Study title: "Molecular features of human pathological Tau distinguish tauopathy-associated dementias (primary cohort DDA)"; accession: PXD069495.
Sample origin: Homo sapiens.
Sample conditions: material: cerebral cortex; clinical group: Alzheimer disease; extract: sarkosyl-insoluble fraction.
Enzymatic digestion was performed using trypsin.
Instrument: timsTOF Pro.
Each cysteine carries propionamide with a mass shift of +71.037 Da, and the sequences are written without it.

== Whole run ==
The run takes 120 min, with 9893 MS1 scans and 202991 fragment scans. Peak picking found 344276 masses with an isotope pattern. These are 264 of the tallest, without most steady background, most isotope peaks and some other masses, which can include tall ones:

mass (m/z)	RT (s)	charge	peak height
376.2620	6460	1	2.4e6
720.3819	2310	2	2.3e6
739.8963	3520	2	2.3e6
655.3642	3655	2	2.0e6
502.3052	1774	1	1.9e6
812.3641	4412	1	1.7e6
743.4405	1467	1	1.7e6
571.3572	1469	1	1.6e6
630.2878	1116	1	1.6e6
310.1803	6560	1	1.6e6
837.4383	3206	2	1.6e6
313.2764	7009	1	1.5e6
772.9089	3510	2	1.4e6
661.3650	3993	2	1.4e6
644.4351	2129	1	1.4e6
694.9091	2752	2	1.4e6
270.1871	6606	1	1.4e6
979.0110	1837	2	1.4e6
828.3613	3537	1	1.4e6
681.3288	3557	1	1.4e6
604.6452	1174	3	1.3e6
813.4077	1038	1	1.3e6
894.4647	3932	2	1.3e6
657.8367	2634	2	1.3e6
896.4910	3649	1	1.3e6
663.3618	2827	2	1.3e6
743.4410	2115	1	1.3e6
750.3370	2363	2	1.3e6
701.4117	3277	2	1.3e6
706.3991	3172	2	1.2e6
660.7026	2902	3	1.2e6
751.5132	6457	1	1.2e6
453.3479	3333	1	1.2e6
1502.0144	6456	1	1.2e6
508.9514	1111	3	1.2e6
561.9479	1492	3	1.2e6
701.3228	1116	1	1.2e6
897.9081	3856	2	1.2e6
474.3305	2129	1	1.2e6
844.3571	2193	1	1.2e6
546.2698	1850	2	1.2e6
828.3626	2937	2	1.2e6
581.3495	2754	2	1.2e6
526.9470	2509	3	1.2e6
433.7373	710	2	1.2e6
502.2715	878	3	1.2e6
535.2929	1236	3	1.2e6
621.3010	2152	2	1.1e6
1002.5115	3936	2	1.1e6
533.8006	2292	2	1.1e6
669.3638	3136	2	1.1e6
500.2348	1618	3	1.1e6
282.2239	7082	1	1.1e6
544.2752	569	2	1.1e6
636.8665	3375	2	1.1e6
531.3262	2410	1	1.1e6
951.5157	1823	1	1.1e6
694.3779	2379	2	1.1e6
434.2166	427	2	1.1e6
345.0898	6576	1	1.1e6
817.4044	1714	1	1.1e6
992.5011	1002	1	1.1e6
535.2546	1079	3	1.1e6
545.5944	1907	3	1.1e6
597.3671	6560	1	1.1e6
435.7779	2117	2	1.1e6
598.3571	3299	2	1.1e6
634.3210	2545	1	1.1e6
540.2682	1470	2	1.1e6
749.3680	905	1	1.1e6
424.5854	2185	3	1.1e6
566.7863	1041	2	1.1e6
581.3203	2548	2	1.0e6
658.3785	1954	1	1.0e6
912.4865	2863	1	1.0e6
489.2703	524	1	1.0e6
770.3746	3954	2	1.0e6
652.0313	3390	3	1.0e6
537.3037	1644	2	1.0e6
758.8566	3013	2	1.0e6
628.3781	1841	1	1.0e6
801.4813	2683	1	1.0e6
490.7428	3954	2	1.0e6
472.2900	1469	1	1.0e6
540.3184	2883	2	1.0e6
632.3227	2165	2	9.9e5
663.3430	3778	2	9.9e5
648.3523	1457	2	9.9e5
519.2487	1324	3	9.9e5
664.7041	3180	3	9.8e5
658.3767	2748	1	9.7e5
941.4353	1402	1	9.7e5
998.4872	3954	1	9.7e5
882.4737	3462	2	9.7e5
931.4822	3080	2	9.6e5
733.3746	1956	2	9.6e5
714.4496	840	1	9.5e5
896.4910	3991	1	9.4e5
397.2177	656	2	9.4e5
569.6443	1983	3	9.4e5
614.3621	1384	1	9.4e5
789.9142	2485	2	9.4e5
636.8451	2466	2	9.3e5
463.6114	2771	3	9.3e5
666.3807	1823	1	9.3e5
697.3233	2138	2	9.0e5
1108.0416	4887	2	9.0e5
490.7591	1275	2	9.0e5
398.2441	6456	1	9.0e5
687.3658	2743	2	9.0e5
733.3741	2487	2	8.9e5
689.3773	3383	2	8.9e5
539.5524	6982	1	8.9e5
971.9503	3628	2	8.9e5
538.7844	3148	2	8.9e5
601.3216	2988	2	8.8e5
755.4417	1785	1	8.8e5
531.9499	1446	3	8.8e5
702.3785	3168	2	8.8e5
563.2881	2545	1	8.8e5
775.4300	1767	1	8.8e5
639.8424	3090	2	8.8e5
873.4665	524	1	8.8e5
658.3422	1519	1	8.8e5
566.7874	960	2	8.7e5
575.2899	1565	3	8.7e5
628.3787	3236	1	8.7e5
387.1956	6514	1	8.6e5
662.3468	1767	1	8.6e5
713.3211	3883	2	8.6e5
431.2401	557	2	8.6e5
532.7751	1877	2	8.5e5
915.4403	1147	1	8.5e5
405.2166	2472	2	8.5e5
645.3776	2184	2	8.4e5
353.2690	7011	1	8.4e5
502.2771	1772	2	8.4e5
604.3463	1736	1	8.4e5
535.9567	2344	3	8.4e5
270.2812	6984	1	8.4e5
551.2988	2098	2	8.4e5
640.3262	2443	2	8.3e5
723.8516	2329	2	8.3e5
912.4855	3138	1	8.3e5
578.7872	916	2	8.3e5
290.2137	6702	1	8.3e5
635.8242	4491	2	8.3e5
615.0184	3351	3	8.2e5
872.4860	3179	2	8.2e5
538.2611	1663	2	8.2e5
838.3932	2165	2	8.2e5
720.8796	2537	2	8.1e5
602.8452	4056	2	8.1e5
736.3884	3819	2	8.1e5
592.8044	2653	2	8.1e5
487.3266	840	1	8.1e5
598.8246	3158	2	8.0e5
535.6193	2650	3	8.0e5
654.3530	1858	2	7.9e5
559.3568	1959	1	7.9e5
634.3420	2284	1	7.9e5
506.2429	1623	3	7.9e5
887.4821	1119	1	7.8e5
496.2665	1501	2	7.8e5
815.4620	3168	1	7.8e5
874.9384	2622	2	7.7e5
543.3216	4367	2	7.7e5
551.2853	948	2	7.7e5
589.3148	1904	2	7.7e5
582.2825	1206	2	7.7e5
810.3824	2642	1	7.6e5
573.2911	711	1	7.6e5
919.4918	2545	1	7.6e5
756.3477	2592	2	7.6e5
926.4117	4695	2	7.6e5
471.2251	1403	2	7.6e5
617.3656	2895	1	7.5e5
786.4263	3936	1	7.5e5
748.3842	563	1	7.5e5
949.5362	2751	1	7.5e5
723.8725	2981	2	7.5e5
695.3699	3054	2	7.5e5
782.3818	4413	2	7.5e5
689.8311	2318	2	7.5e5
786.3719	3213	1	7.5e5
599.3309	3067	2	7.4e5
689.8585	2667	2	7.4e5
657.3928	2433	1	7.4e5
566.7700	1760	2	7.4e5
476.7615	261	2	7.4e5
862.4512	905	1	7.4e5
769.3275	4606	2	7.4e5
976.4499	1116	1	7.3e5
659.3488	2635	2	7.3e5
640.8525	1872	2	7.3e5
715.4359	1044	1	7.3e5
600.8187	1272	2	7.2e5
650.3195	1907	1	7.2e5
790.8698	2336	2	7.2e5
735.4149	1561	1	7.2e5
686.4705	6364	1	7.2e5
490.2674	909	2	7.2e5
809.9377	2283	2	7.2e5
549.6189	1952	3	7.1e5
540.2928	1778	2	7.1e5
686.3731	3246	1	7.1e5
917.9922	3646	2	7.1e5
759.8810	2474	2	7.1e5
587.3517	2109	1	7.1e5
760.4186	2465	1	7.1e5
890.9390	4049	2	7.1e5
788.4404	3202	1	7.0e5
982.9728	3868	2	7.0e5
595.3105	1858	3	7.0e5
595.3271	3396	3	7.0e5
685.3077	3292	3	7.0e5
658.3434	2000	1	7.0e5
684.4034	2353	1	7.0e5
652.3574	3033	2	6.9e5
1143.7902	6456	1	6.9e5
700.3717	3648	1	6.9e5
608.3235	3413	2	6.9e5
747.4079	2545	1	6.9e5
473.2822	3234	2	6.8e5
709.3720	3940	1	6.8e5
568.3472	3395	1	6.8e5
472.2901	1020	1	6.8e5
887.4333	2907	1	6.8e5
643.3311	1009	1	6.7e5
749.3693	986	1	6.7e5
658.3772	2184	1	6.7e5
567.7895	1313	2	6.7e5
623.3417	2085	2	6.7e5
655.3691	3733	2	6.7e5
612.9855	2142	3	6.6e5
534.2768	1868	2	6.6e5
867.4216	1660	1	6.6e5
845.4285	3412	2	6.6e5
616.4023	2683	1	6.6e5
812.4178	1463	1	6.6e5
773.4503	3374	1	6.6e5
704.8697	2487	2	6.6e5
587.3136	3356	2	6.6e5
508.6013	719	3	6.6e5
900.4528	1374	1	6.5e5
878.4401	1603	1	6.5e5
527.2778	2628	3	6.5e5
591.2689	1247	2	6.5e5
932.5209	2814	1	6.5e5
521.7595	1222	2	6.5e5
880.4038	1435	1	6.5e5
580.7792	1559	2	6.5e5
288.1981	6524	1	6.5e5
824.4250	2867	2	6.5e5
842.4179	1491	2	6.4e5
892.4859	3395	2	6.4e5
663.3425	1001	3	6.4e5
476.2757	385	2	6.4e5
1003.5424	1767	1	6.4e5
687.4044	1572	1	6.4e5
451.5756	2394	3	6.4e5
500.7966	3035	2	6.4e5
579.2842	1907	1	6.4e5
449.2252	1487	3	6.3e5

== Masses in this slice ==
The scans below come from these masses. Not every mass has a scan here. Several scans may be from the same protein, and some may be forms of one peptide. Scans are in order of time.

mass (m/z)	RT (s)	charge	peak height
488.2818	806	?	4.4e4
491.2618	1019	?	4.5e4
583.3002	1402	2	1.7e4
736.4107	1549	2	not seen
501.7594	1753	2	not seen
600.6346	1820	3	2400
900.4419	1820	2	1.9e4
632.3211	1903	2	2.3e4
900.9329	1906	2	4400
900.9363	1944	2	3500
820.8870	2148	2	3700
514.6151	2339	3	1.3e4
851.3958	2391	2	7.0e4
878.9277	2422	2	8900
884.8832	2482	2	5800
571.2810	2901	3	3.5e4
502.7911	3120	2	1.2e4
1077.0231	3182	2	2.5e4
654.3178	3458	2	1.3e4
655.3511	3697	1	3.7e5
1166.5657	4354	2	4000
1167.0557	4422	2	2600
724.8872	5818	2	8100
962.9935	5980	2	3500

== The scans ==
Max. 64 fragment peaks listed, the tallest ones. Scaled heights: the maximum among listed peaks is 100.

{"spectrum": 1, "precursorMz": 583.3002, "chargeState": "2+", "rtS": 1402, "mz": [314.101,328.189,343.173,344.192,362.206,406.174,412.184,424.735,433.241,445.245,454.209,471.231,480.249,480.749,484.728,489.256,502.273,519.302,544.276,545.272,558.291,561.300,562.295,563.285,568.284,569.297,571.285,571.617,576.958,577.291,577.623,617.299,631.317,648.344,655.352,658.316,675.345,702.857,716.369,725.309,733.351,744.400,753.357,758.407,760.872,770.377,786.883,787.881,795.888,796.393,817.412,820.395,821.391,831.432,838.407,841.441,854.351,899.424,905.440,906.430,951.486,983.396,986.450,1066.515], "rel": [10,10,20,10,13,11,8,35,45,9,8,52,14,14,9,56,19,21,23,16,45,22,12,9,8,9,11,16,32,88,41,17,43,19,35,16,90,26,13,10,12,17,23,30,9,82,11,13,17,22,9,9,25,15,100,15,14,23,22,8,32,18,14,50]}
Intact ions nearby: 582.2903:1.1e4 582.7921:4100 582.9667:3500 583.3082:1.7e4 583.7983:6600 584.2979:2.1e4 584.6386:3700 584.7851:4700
Fragment assignments:
362.206	y3
433.241	y4
561.300	y5
675.345	y6
838.407	y7
951.486	y8
1066.515	y9
328.189	b3
733.351	b6
344.192	y3-H2O
544.276	y5-NH3
658.316	y6-NH3
820.395	y7-H2O
821.391	y7-NH3
406.174	internal YNQ
Leading candidate: VDLYNQAQSK
Confidence: confident
Close rivals: none

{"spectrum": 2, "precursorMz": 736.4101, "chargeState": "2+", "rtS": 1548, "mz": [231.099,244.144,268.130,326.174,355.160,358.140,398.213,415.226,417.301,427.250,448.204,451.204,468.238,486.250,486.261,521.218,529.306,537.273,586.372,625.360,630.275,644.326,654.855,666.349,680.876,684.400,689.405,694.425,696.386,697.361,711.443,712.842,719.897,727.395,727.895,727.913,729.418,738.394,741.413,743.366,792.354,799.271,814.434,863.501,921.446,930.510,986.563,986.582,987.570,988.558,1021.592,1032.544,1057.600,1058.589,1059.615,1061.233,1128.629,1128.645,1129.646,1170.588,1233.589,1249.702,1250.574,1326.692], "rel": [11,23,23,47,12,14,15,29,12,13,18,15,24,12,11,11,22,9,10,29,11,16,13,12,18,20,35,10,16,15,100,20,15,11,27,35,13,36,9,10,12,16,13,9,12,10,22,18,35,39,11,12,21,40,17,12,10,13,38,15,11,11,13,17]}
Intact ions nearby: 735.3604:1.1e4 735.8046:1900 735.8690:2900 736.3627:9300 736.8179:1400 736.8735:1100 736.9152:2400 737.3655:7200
Fragment assignments:
711.443	y6
986.563	y9
1057.600	y10
529.306	y10^2
1128.629	y11
231.099	b2
415.226	b4
486.261	b5
694.425	y6-NH3
326.174	b3-H2O
468.238	b5-H2O
743.366	b8-H2O
654.855	b13-NH3^2
727.395	p-H2O^2
727.895	p-NH3^2
Leading candidate: ETIAASSTPTPIRK
Confidence: likely
Close rivals: none

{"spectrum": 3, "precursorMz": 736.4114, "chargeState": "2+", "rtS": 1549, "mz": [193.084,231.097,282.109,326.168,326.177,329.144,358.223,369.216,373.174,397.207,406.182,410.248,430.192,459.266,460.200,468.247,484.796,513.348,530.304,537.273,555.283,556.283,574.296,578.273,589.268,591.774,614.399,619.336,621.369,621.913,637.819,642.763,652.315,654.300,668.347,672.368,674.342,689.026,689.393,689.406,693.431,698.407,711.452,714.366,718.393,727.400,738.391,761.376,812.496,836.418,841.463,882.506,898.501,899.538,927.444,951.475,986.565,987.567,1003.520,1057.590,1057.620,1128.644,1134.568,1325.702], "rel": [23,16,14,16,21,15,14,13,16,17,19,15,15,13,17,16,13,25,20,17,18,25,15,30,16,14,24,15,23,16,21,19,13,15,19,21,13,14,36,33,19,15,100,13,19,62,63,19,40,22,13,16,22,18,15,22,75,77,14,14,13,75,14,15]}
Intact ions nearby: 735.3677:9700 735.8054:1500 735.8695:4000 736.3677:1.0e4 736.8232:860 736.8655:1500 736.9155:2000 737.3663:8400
Fragment assignments:
513.348	y4
614.399	y5
711.452	y6
812.496	y7
899.538	y8
986.565	y9
1057.590	y10
1128.644	y11
621.369	y12^2
231.097	b2
761.376	b8
1325.702	b13
693.431	y6-H2O
882.506	y8-NH3
326.168	b3-H2O
397.207	b4-H2O
468.247	b5-H2O
555.283	b6-H2O
727.400	p-H2O^2
373.174	internal SSTP
987.567	y9 13C
Leading candidate: ETIAASSTPTPIRK
Confidence: confident
Close rivals: none

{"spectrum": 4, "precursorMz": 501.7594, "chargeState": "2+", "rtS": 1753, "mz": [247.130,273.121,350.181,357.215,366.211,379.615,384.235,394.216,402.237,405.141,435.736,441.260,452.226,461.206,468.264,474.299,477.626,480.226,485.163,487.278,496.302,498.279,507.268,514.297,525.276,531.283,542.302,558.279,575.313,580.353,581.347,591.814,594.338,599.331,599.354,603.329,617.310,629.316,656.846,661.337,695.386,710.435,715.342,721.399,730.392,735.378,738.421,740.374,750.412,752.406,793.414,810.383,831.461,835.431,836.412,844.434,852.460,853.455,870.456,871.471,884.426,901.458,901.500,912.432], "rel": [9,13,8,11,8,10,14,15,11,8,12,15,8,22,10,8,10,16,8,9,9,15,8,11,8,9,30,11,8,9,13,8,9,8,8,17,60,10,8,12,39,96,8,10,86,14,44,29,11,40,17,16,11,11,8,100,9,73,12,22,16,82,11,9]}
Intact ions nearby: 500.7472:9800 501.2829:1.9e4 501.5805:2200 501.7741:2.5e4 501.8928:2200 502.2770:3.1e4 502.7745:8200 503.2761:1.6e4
Fragment assignments:
461.206	y4
617.310	y5
730.392	y6
844.434	y7
901.458	y8
273.121	b3
542.302	b5
738.421	b7
853.455	b8
884.426	y8-NH3
525.276	b5-NH3
721.399	b7-NH3
835.431	b8-H2O
836.412	b8-NH3
710.435	a7
384.235	internal NIR
441.260	internal GNIR
Leading candidate: TGNIRPVDM
Confidence: confident
Close rivals: none

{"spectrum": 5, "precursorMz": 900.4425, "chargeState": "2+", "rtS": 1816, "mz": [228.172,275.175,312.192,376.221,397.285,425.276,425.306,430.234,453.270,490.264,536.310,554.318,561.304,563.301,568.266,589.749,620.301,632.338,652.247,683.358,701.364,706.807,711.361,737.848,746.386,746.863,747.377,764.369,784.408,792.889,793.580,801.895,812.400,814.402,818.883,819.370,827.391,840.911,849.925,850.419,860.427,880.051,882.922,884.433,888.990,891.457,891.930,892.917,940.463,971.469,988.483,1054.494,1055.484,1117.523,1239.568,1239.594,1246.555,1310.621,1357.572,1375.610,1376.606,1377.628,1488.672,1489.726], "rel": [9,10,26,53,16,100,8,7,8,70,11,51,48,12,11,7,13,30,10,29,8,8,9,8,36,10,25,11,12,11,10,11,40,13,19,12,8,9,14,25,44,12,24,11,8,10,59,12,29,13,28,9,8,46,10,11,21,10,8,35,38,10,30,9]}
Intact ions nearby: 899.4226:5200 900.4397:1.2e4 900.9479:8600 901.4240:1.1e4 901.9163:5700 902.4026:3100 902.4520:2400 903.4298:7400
Fragment assignments:
275.175	y2
376.221	y3
490.264	y4
561.304	y5
632.338	y6
746.386	y7
860.427	y8
988.483	y9
1117.523	y10
1246.555	y11
1375.610	y12
1488.672	y13
849.925	y15^2
312.192	b3
425.276	b4
554.318	b5
683.358	b6
812.400	b7
940.463	b8
1054.494	b9
1239.594	b11
1310.621	b12
971.469	y9-NH3
1357.572	y12-H2O
792.889	y14-NH3^2
840.911	y15-H2O^2
536.310	b5-H2O
784.408	a7
891.930	p-NH3^2
453.270	internal PIIE
711.361	internal PIIEEE
1376.606	y12 13C
Leading candidate: TPIIEEEQNNAANTQK
Confidence: confident
Close rivals: none

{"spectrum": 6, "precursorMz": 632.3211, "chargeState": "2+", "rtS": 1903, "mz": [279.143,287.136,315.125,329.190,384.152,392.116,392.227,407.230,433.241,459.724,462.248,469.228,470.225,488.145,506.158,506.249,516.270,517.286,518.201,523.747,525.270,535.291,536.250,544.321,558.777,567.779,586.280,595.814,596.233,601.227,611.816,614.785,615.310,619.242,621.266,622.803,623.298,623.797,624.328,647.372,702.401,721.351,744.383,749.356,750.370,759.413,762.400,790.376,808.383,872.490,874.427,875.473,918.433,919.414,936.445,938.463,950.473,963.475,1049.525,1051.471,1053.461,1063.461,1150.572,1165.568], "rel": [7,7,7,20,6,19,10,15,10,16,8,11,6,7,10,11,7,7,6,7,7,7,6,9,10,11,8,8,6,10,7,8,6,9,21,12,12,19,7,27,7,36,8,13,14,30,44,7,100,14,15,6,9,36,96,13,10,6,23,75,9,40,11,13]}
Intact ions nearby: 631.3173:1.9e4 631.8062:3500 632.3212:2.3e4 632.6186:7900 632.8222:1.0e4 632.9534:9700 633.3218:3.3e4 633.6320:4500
Fragment assignments:
433.241	y4
647.372	y6
762.400	y7
936.445	y8
1051.471	y9
918.433	b8
744.383	y7-H2O
919.414	y8-NH3
459.724	y8-H2O^2
287.136	internal SQA
506.158	internal DCDT
Leading candidate: VLDCDTISQAK
Confidence: confident
Close rivals: none

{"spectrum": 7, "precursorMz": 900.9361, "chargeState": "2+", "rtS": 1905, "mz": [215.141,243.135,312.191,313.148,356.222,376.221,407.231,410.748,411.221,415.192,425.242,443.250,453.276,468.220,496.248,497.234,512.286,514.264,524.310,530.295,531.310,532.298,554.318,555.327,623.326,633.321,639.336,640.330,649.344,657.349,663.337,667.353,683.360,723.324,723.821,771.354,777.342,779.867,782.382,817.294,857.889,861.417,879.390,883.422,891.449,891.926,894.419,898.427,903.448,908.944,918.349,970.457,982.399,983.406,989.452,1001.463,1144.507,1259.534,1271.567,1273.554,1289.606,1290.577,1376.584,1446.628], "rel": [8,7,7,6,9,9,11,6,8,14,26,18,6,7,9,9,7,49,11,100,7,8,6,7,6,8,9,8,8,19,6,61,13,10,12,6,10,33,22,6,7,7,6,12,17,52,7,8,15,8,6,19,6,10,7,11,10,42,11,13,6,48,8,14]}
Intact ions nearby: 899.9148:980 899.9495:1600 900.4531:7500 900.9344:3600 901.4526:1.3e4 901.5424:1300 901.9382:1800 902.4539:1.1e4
Fragment assignments:
376.221	y3
633.321	y6
861.417	y8
989.452	y9
1376.584	y12
312.191	b3
554.318	b5
683.360	b6
891.926	p-H2O^2
Leading candidate: TPIIEEEQNNAAN[Deamidated]TQK
Confidence: unlikely
Close rivals: none

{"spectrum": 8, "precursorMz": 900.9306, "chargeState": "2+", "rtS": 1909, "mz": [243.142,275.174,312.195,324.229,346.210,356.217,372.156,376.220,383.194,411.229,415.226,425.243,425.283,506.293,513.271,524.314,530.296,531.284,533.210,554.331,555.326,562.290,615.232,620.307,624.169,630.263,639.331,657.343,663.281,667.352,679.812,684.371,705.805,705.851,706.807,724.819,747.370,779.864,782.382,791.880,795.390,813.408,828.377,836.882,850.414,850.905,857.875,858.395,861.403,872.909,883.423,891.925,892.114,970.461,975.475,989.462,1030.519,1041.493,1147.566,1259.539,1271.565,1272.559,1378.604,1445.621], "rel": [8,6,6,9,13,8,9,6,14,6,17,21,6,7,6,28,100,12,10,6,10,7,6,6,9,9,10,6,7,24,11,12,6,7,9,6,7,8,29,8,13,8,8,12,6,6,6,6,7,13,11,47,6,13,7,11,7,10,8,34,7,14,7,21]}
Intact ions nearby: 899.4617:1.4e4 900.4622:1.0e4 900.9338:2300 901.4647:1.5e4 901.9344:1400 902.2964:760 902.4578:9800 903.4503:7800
Against scan 5, this peptide measures about 0.98 Da heavier. Shared peaks include that scan's b3, b4, b5, y2 and y3. Moved by the same mass, divided by the ion's charge: scan 5's y5 to 562.290, y7 to 747.370, y8 to 861.403, y9 to 989.462, y15^2 to 850.414.
Fragment assignments:
275.174	y2
376.220	y3
562.290	y5
747.370	y7
861.403	y8
989.462	y9
850.414	y15^2
312.195	b3
425.283	b4
554.331	b5
679.812	y12-H2O^2
891.925	p-H2O^2
Leading candidate: TPIIEEEQNNAAN[Deamidated]TQK
Confidence: likely
Close rivals: none

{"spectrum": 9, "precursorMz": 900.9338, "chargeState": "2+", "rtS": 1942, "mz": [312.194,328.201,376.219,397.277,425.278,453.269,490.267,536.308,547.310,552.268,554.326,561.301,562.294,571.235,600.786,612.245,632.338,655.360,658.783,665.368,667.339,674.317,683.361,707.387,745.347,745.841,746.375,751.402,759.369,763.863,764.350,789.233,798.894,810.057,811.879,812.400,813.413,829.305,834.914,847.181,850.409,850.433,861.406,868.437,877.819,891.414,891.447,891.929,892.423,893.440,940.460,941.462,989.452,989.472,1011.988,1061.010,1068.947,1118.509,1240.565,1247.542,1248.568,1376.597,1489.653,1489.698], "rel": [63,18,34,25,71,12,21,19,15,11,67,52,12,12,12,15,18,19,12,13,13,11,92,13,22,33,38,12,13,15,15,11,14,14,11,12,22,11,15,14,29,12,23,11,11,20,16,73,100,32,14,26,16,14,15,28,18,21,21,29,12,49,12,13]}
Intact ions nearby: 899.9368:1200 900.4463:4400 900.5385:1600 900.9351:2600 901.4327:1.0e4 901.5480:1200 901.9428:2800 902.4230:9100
Against scan 5, the neutral mass is about 0.98 Da heavier. Recurring here: that scan's b6, b7, b8, y3, y4, y5, y6 and y7. Moved by the same mass: scan 5's b11 to 1240.565, y8 to 861.406, y9 to 989.472, y10 to 1118.509, y11 to 1247.542.
Fragment assignments:
376.219	y3
490.267	y4
561.301	y5
632.338	y6
746.375	y7
861.406	y8
989.472	y9
1118.509	y10
1247.542	y11
1376.597	y12
1489.698	y13
745.347	y13^2
850.409	y15^2
312.194	b3
425.278	b4
554.326	b5
683.361	b6
812.400	b7
940.460	b8
1240.565	b11
536.308	b5-H2O
891.929	p-H2O^2
892.423	p-NH3^2
453.269	internal PIIE
Leading candidate: TPIIEEEQN[Deamidated]NAANTQK
Confidence: probable
Close rivals: none

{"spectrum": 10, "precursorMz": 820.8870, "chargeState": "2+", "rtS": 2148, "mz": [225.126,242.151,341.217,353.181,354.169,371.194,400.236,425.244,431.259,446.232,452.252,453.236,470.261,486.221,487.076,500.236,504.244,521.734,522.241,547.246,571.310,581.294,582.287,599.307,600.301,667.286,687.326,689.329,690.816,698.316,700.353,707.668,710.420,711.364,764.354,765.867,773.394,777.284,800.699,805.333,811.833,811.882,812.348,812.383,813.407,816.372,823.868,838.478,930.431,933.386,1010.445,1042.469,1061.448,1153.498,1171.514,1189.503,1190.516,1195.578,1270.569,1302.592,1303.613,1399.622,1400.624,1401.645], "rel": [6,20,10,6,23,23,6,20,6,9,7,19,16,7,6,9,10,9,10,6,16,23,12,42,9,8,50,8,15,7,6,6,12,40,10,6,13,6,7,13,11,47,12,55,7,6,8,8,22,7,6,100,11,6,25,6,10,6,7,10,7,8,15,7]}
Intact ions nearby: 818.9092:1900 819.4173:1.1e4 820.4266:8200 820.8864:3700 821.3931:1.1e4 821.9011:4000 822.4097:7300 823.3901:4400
Fragment assignments:
687.326	y6
816.372	y7
1042.469	y9
521.734	y9^2
1171.514	y10
1270.569	y11
1399.622	y12
242.151	b2
371.194	b3
470.261	b4
599.307	b5
1153.498	y10-H2O
225.126	b2-NH3
353.181	b3-H2O
354.169	b3-NH3
452.252	b4-H2O
453.236	b4-NH3
581.294	b5-H2O
582.287	b5-NH3
571.310	a5
811.882	p-H2O^2
812.383	p-NH3^2
522.241	y9^2 13C
Leading candidate: QLEVEPEEPEAENK
Confidence: probable
Close rivals: none

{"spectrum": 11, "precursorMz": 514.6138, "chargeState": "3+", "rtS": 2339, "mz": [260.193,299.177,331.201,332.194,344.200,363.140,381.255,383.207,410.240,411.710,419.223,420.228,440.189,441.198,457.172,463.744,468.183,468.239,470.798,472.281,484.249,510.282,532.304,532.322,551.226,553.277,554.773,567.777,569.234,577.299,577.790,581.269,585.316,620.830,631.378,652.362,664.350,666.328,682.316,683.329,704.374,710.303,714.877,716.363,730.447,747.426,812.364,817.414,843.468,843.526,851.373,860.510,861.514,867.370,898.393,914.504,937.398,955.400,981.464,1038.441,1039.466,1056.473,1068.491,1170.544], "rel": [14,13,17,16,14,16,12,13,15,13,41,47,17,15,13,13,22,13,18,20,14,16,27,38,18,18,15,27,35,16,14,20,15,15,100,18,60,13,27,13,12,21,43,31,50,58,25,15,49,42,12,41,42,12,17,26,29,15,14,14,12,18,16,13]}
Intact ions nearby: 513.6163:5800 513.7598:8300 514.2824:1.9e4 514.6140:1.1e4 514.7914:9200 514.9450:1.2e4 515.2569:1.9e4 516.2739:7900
Fragment assignments:
260.193	y2
747.426	y7
860.510	y8
585.316	y11^2
620.830	y12^2
664.350	y13^2
714.877	y14^2
682.316	b7
843.468	y8-NH3
861.514	y8 13C
Leading candidate: ITSADGHIESSALLK
Confidence: confident
Close rivals: none

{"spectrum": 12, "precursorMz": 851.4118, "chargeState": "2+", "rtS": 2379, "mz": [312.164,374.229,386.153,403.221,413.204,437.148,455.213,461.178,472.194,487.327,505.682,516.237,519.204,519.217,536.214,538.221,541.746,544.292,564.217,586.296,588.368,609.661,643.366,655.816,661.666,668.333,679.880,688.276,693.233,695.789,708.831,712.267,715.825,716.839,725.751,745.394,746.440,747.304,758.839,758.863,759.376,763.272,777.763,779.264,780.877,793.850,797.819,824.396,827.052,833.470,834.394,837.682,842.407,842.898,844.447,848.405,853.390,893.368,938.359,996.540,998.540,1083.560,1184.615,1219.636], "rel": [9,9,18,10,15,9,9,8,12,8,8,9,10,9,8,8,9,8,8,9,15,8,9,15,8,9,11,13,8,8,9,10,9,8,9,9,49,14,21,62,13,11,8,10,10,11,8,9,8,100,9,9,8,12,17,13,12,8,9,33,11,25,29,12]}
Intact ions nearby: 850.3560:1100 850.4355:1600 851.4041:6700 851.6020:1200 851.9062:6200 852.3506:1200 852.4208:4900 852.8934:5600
Fragment assignments:
487.327	y4
588.368	y5
746.440	y7
833.470	y8
996.540	y9
1083.560	y10
1184.615	y11
688.276	b7-H2O
938.359	b9-H2O
842.407	p-H2O^2
842.898	p-NH3^2
Leading candidate: AANSCTSYSGTTLNLK
Confidence: probable
Close rivals: none

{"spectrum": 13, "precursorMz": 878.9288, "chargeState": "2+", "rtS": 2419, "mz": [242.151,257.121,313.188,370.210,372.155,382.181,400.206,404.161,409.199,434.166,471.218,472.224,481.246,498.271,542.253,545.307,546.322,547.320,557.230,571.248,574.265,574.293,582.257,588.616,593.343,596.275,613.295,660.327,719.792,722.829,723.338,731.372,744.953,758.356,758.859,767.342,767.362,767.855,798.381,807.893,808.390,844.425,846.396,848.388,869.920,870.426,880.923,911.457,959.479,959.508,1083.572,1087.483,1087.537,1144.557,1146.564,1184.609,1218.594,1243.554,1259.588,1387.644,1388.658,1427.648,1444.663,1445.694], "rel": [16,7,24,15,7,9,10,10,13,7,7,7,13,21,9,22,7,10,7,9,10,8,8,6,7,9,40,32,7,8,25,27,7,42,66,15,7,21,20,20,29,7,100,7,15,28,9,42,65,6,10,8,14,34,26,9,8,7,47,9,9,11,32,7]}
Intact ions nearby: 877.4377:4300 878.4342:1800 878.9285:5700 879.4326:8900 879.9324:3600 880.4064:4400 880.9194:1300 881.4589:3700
Fragment assignments: no assignments
Leading candidate: no reliable match

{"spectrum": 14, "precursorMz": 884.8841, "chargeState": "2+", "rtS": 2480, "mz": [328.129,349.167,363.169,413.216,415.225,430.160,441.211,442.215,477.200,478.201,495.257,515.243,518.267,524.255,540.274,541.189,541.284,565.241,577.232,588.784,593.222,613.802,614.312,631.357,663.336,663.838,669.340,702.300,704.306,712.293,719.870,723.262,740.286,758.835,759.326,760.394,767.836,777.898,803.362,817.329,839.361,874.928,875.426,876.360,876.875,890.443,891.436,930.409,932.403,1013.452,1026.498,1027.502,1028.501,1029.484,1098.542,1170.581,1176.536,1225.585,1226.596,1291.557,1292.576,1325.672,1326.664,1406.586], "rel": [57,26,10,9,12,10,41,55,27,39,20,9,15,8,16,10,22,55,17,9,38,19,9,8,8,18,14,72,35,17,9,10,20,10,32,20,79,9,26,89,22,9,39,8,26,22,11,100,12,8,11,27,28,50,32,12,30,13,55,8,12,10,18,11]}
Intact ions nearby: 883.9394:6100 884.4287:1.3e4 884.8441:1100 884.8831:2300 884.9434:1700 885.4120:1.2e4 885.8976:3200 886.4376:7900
Fragment assignments:
349.167	y2
565.241	y4
702.300	y5
817.329	y6
930.409	y7
1029.484	y8
515.243	y8^2
1176.536	y9
588.784	y9^2
1406.586	y11
767.836	y12^2
803.362	y13^2
363.169	b3
478.201	b4
593.222	b5
740.286	b6
839.361	b7
1291.557	b11
758.835	y12-H2O^2
759.326	y12-NH3^2
723.262	b6-NH3
712.293	a6
876.360	p-NH3^2
430.160	internal AQDD
477.200	internal DDFV
Leading candidate: YAQDDFVLDHSECR
Confidence: confident
Close rivals: none

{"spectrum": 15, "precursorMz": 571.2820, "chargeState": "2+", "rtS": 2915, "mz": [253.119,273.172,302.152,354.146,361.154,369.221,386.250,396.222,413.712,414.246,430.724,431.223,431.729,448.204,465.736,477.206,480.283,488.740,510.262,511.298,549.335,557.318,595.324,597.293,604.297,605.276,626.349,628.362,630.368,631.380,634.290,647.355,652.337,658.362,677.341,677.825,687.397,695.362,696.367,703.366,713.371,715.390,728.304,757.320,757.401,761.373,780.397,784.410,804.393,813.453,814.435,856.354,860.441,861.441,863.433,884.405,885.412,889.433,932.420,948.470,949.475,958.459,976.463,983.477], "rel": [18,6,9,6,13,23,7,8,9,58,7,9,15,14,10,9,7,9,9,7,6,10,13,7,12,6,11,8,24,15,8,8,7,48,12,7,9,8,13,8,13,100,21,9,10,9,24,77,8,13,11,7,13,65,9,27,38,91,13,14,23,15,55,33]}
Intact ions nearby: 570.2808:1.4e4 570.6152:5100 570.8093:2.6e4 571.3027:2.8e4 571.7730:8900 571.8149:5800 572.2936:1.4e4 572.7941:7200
Fragment assignments: no assignments
Leading candidate: no confident match

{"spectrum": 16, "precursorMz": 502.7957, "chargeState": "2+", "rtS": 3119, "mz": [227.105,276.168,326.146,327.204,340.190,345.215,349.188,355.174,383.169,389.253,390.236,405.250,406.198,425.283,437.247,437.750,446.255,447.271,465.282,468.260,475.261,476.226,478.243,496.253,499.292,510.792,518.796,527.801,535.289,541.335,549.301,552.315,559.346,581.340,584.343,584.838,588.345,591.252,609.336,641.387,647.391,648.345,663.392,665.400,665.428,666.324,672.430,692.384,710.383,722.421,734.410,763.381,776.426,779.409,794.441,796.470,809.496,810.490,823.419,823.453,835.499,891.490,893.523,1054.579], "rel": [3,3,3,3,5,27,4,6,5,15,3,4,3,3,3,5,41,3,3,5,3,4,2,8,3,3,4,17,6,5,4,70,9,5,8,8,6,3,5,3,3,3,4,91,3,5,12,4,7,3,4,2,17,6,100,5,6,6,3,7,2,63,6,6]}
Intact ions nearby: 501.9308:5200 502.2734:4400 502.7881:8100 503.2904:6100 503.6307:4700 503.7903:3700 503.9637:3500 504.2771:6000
Fragment assignments:
276.168	y2
389.253	y3
552.315	y4
665.400	y5
794.441	y6
891.490	y7
446.255	y7^2
340.190	b3
535.289	y4-NH3
647.391	y5-H2O
776.426	y6-H2O
437.247	y7-H2O^2
227.105	internal PE
406.198	internal EIY
Leading candidate: IPEIYLTR
Confidence: possible
Close rivals: LPEIYLTR (possible)

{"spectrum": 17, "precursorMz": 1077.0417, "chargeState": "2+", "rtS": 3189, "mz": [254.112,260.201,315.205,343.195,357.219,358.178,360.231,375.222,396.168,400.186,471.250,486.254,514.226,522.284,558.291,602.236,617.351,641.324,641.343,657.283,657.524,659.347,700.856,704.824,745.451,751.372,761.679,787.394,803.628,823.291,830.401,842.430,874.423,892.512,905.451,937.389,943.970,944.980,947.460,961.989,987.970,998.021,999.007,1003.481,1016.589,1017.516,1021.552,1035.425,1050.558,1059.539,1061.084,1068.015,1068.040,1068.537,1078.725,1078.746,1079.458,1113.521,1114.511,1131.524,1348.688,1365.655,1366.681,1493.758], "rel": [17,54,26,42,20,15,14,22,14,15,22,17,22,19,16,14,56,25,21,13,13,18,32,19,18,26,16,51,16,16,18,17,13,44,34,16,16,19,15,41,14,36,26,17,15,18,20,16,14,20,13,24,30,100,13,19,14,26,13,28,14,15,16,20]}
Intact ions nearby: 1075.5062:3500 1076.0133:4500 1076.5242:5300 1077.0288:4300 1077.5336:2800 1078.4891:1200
Fragment assignments:
260.201	y2
375.222	y3
617.351	y5
745.451	y6
892.512	y7
1021.552	y8
1493.758	y12
905.451	y15^2
961.989	y16^2
343.195	b4
471.250	b5
558.291	b6
659.347	b7
787.394	b8
874.423	b9
1131.524	b11
1003.481	b18^2
357.219	y3-H2O
486.254	y4-H2O
1348.688	y11-NH3
641.324	b7-H2O
1113.521	b11-H2O
1114.511	b11-NH3
315.205	a4
1068.040	p-NH3^2
1068.537	p-NH3^2 13C
Leading candidate: SAALQSTQSQEEFKLEDLK via the M+1 peak
Confidence: probable
Close rivals: none

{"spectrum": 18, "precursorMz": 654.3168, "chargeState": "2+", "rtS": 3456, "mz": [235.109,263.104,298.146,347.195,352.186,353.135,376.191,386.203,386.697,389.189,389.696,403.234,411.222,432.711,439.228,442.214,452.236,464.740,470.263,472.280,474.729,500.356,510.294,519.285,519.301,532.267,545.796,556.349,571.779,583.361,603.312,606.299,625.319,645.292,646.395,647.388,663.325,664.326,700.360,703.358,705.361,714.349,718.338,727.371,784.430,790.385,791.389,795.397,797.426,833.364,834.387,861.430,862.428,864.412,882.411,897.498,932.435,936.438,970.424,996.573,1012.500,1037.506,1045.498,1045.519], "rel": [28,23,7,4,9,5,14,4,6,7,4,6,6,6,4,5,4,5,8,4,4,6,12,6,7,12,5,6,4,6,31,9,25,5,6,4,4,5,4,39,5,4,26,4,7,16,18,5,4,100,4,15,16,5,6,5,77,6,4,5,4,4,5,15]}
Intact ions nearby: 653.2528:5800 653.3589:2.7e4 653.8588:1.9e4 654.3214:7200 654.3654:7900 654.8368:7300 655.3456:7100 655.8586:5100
Fragment assignments:
403.234	y3
532.267	y4
603.312	y5
718.338	y6
833.364	y7
932.435	y8
1045.519	y9
263.104	b2
376.191	b3
386.203	y3-NH3
235.109	a2
Leading candidate: DFLVDDAEVER
Confidence: confident
Close rivals: none

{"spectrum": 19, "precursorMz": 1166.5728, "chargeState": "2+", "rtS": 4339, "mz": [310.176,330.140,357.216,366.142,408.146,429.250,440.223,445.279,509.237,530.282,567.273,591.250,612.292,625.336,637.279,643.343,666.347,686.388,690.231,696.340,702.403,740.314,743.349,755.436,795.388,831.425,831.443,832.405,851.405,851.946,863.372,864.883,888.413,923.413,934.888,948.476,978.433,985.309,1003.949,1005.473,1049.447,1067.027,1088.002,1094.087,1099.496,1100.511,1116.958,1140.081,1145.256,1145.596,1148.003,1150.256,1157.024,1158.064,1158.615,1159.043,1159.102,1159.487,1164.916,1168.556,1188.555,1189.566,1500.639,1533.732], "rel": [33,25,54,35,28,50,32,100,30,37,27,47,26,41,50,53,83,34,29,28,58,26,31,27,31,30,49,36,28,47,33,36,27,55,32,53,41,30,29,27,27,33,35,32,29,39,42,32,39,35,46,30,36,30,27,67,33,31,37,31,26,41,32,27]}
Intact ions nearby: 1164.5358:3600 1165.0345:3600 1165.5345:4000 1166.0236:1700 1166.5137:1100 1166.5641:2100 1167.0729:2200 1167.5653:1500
Fragment assignments:
445.279	y4
702.403	y6
831.443	y7
1145.596	y11
643.343	b6
357.216	y3-NH3
625.336	b6-H2O
1158.064	p-NH3^2
Leading candidate: LSQNSLASQEEGSLGEAWAQVK
Confidence: possible
Close rivals: none

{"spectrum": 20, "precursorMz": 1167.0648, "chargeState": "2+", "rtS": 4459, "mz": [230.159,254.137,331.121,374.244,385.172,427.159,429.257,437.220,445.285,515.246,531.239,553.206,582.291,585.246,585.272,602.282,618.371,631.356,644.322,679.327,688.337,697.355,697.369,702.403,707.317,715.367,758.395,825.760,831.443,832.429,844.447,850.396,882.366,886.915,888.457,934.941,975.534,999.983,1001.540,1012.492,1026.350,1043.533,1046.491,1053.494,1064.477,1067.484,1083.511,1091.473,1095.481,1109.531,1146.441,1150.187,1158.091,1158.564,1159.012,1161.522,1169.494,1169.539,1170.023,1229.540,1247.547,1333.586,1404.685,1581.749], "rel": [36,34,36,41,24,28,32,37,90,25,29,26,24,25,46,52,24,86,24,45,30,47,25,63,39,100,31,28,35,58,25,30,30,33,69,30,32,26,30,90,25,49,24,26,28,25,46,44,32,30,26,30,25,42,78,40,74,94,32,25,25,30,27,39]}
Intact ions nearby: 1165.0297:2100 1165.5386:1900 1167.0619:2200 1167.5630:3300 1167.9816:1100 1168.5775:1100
Fragment assignments:
374.244	y3
445.285	y4
631.356	y5
702.403	y6
831.443	y7
888.457	y8
1001.540	y9
531.239	b5
644.322	b6
715.367	b7
697.355	b7-H2O
1158.564	p-NH3^2
Leading candidate: LSQN[Deamidated]SLASQEEGSLGEAWAQVK
Confidence: likely
Close rivals: LSQ[Deamidated]NSLASQEEGSLGEAWAQVK (unlikely)

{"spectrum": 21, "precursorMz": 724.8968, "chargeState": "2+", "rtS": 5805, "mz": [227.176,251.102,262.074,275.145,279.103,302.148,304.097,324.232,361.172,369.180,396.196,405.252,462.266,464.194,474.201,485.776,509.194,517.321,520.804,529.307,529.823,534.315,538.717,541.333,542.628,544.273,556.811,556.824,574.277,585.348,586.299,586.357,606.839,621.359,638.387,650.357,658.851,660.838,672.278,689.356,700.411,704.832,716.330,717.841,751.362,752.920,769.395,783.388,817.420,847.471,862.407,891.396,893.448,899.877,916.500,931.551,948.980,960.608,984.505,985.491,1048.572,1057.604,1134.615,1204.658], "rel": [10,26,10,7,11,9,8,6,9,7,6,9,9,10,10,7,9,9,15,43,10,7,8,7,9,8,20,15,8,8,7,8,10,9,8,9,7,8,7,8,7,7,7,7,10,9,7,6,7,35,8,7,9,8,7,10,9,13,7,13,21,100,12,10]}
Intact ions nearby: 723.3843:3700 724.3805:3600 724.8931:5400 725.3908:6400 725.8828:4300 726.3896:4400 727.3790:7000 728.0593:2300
Fragment assignments:
847.471	y7
1057.604	y9
529.307	y9^2
279.103	b2
251.102	a2
638.387	internal PLNSIL
Leading candidate: DYIPLNSILSWK
Confidence: probable
Close rivals: none

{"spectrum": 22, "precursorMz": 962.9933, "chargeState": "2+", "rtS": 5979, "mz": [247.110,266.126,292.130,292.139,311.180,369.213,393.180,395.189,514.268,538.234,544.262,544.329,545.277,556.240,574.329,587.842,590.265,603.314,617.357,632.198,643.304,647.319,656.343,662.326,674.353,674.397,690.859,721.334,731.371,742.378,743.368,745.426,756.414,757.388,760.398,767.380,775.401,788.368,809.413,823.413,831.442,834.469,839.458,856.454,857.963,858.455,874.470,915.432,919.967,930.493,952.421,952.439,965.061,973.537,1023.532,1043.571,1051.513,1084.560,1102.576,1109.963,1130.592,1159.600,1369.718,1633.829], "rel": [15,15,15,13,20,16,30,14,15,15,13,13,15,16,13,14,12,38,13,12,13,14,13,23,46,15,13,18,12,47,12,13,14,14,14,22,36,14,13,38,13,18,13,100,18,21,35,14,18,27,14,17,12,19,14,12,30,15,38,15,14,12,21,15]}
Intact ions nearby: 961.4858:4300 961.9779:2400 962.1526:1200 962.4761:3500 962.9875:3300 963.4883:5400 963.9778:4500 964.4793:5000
Fragment assignments:
292.130	y2
393.180	y3
556.240	y4
823.413	y7
952.439	y8
1051.513	y9
603.314	b6
674.353	b7
775.401	b8
874.470	b9
973.537	b10
1102.576	b11
1159.600	b12
1369.718	b14
1633.829	b16
538.234	y4-H2O
656.343	b7-H2O
757.388	b8-H2O
856.454	b9-H2O
1084.560	b11-H2O
Leading candidate: LGDFGLATVVEGPLYTVC
Confidence: confident
Close rivals: none

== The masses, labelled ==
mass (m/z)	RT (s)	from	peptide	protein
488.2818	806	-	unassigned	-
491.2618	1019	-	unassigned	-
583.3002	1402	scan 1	VDLYNQAQSK	GAS7
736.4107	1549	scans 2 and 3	ETIAASSTPTPIRK	AGAP3
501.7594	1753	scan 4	TGNIRPVDM	GAS7
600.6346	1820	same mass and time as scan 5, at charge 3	TPIIEEEQNNAANTQK	OXR1
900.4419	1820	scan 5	TPIIEEEQNNAANTQK	OXR1
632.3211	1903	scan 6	VLDCDTISQAK	PLXNB1
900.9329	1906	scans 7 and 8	TPIIEEEQNNAAN[Deamidated]TQK (uncertain)	OXR1, if the peptide is right
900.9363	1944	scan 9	TPIIEEEQN[Deamidated]NAANTQK	OXR1
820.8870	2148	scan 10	QLEVEPEEPEAENK	LONP1
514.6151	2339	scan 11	ITSADGHIESSALLK	OXR1
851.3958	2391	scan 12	AANSCTSYSGTTLNLK	LIMCH1
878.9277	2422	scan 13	unassigned	-
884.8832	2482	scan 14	YAQDDFVLDHSECR	DCLK2
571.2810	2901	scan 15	unassigned	-
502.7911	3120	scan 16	IPEIYLTR (I or L uncertain)	PLXNB1 (or a close relative)
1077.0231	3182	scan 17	SAALQSTQSQEEFKLEDLK via the M+1 peak	AIDA
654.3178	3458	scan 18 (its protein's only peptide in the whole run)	DFLVDDAEVER	BMERB1 (rests on one peptide)
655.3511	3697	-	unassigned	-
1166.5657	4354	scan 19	LSQNSLASQEEGSLGEAWAQVK (uncertain)	GAS7, if the peptide is right
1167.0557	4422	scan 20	LSQN[Deamidated]SLASQEEGSLGEAWAQVK (site uncertain)	GAS7
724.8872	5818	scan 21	DYIPLNSILSWK	MACROD2
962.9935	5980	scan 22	LGDFGLATVVEGPLYTVC	DCLK2

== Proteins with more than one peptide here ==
- Scans 1, 4 and 20: 3 peptides of Growth arrest-specific protein 7 (GAS7, O60861). These scans cover residues 258-279, 387-396 and 466-474 of its 476 residues. Scan 19 may belong here too.
- Scans 5, 9 and 11: 2 peptides of Oxidation resistance protein 1 (OXR1, Q8N573). These scans cover residues 45-60 and 534-548 of its 874 residues. Scans 7 and 8 may belong here too.
- Scans 6 and 16: 2 peptides of Plexin-B1 (PLXNB1, O43157). These scans cover residues 1771-1781 and 1914-1921 of its 2135 residues. 1 of the peptides could also come from a close relative.
- Scans 14 and 22: 2 peptides of Serine/threonine-protein kinase DCLK2 (DCLK2, Q8N568). These scans cover residues 276-289 and 535-552 of its 766 residues.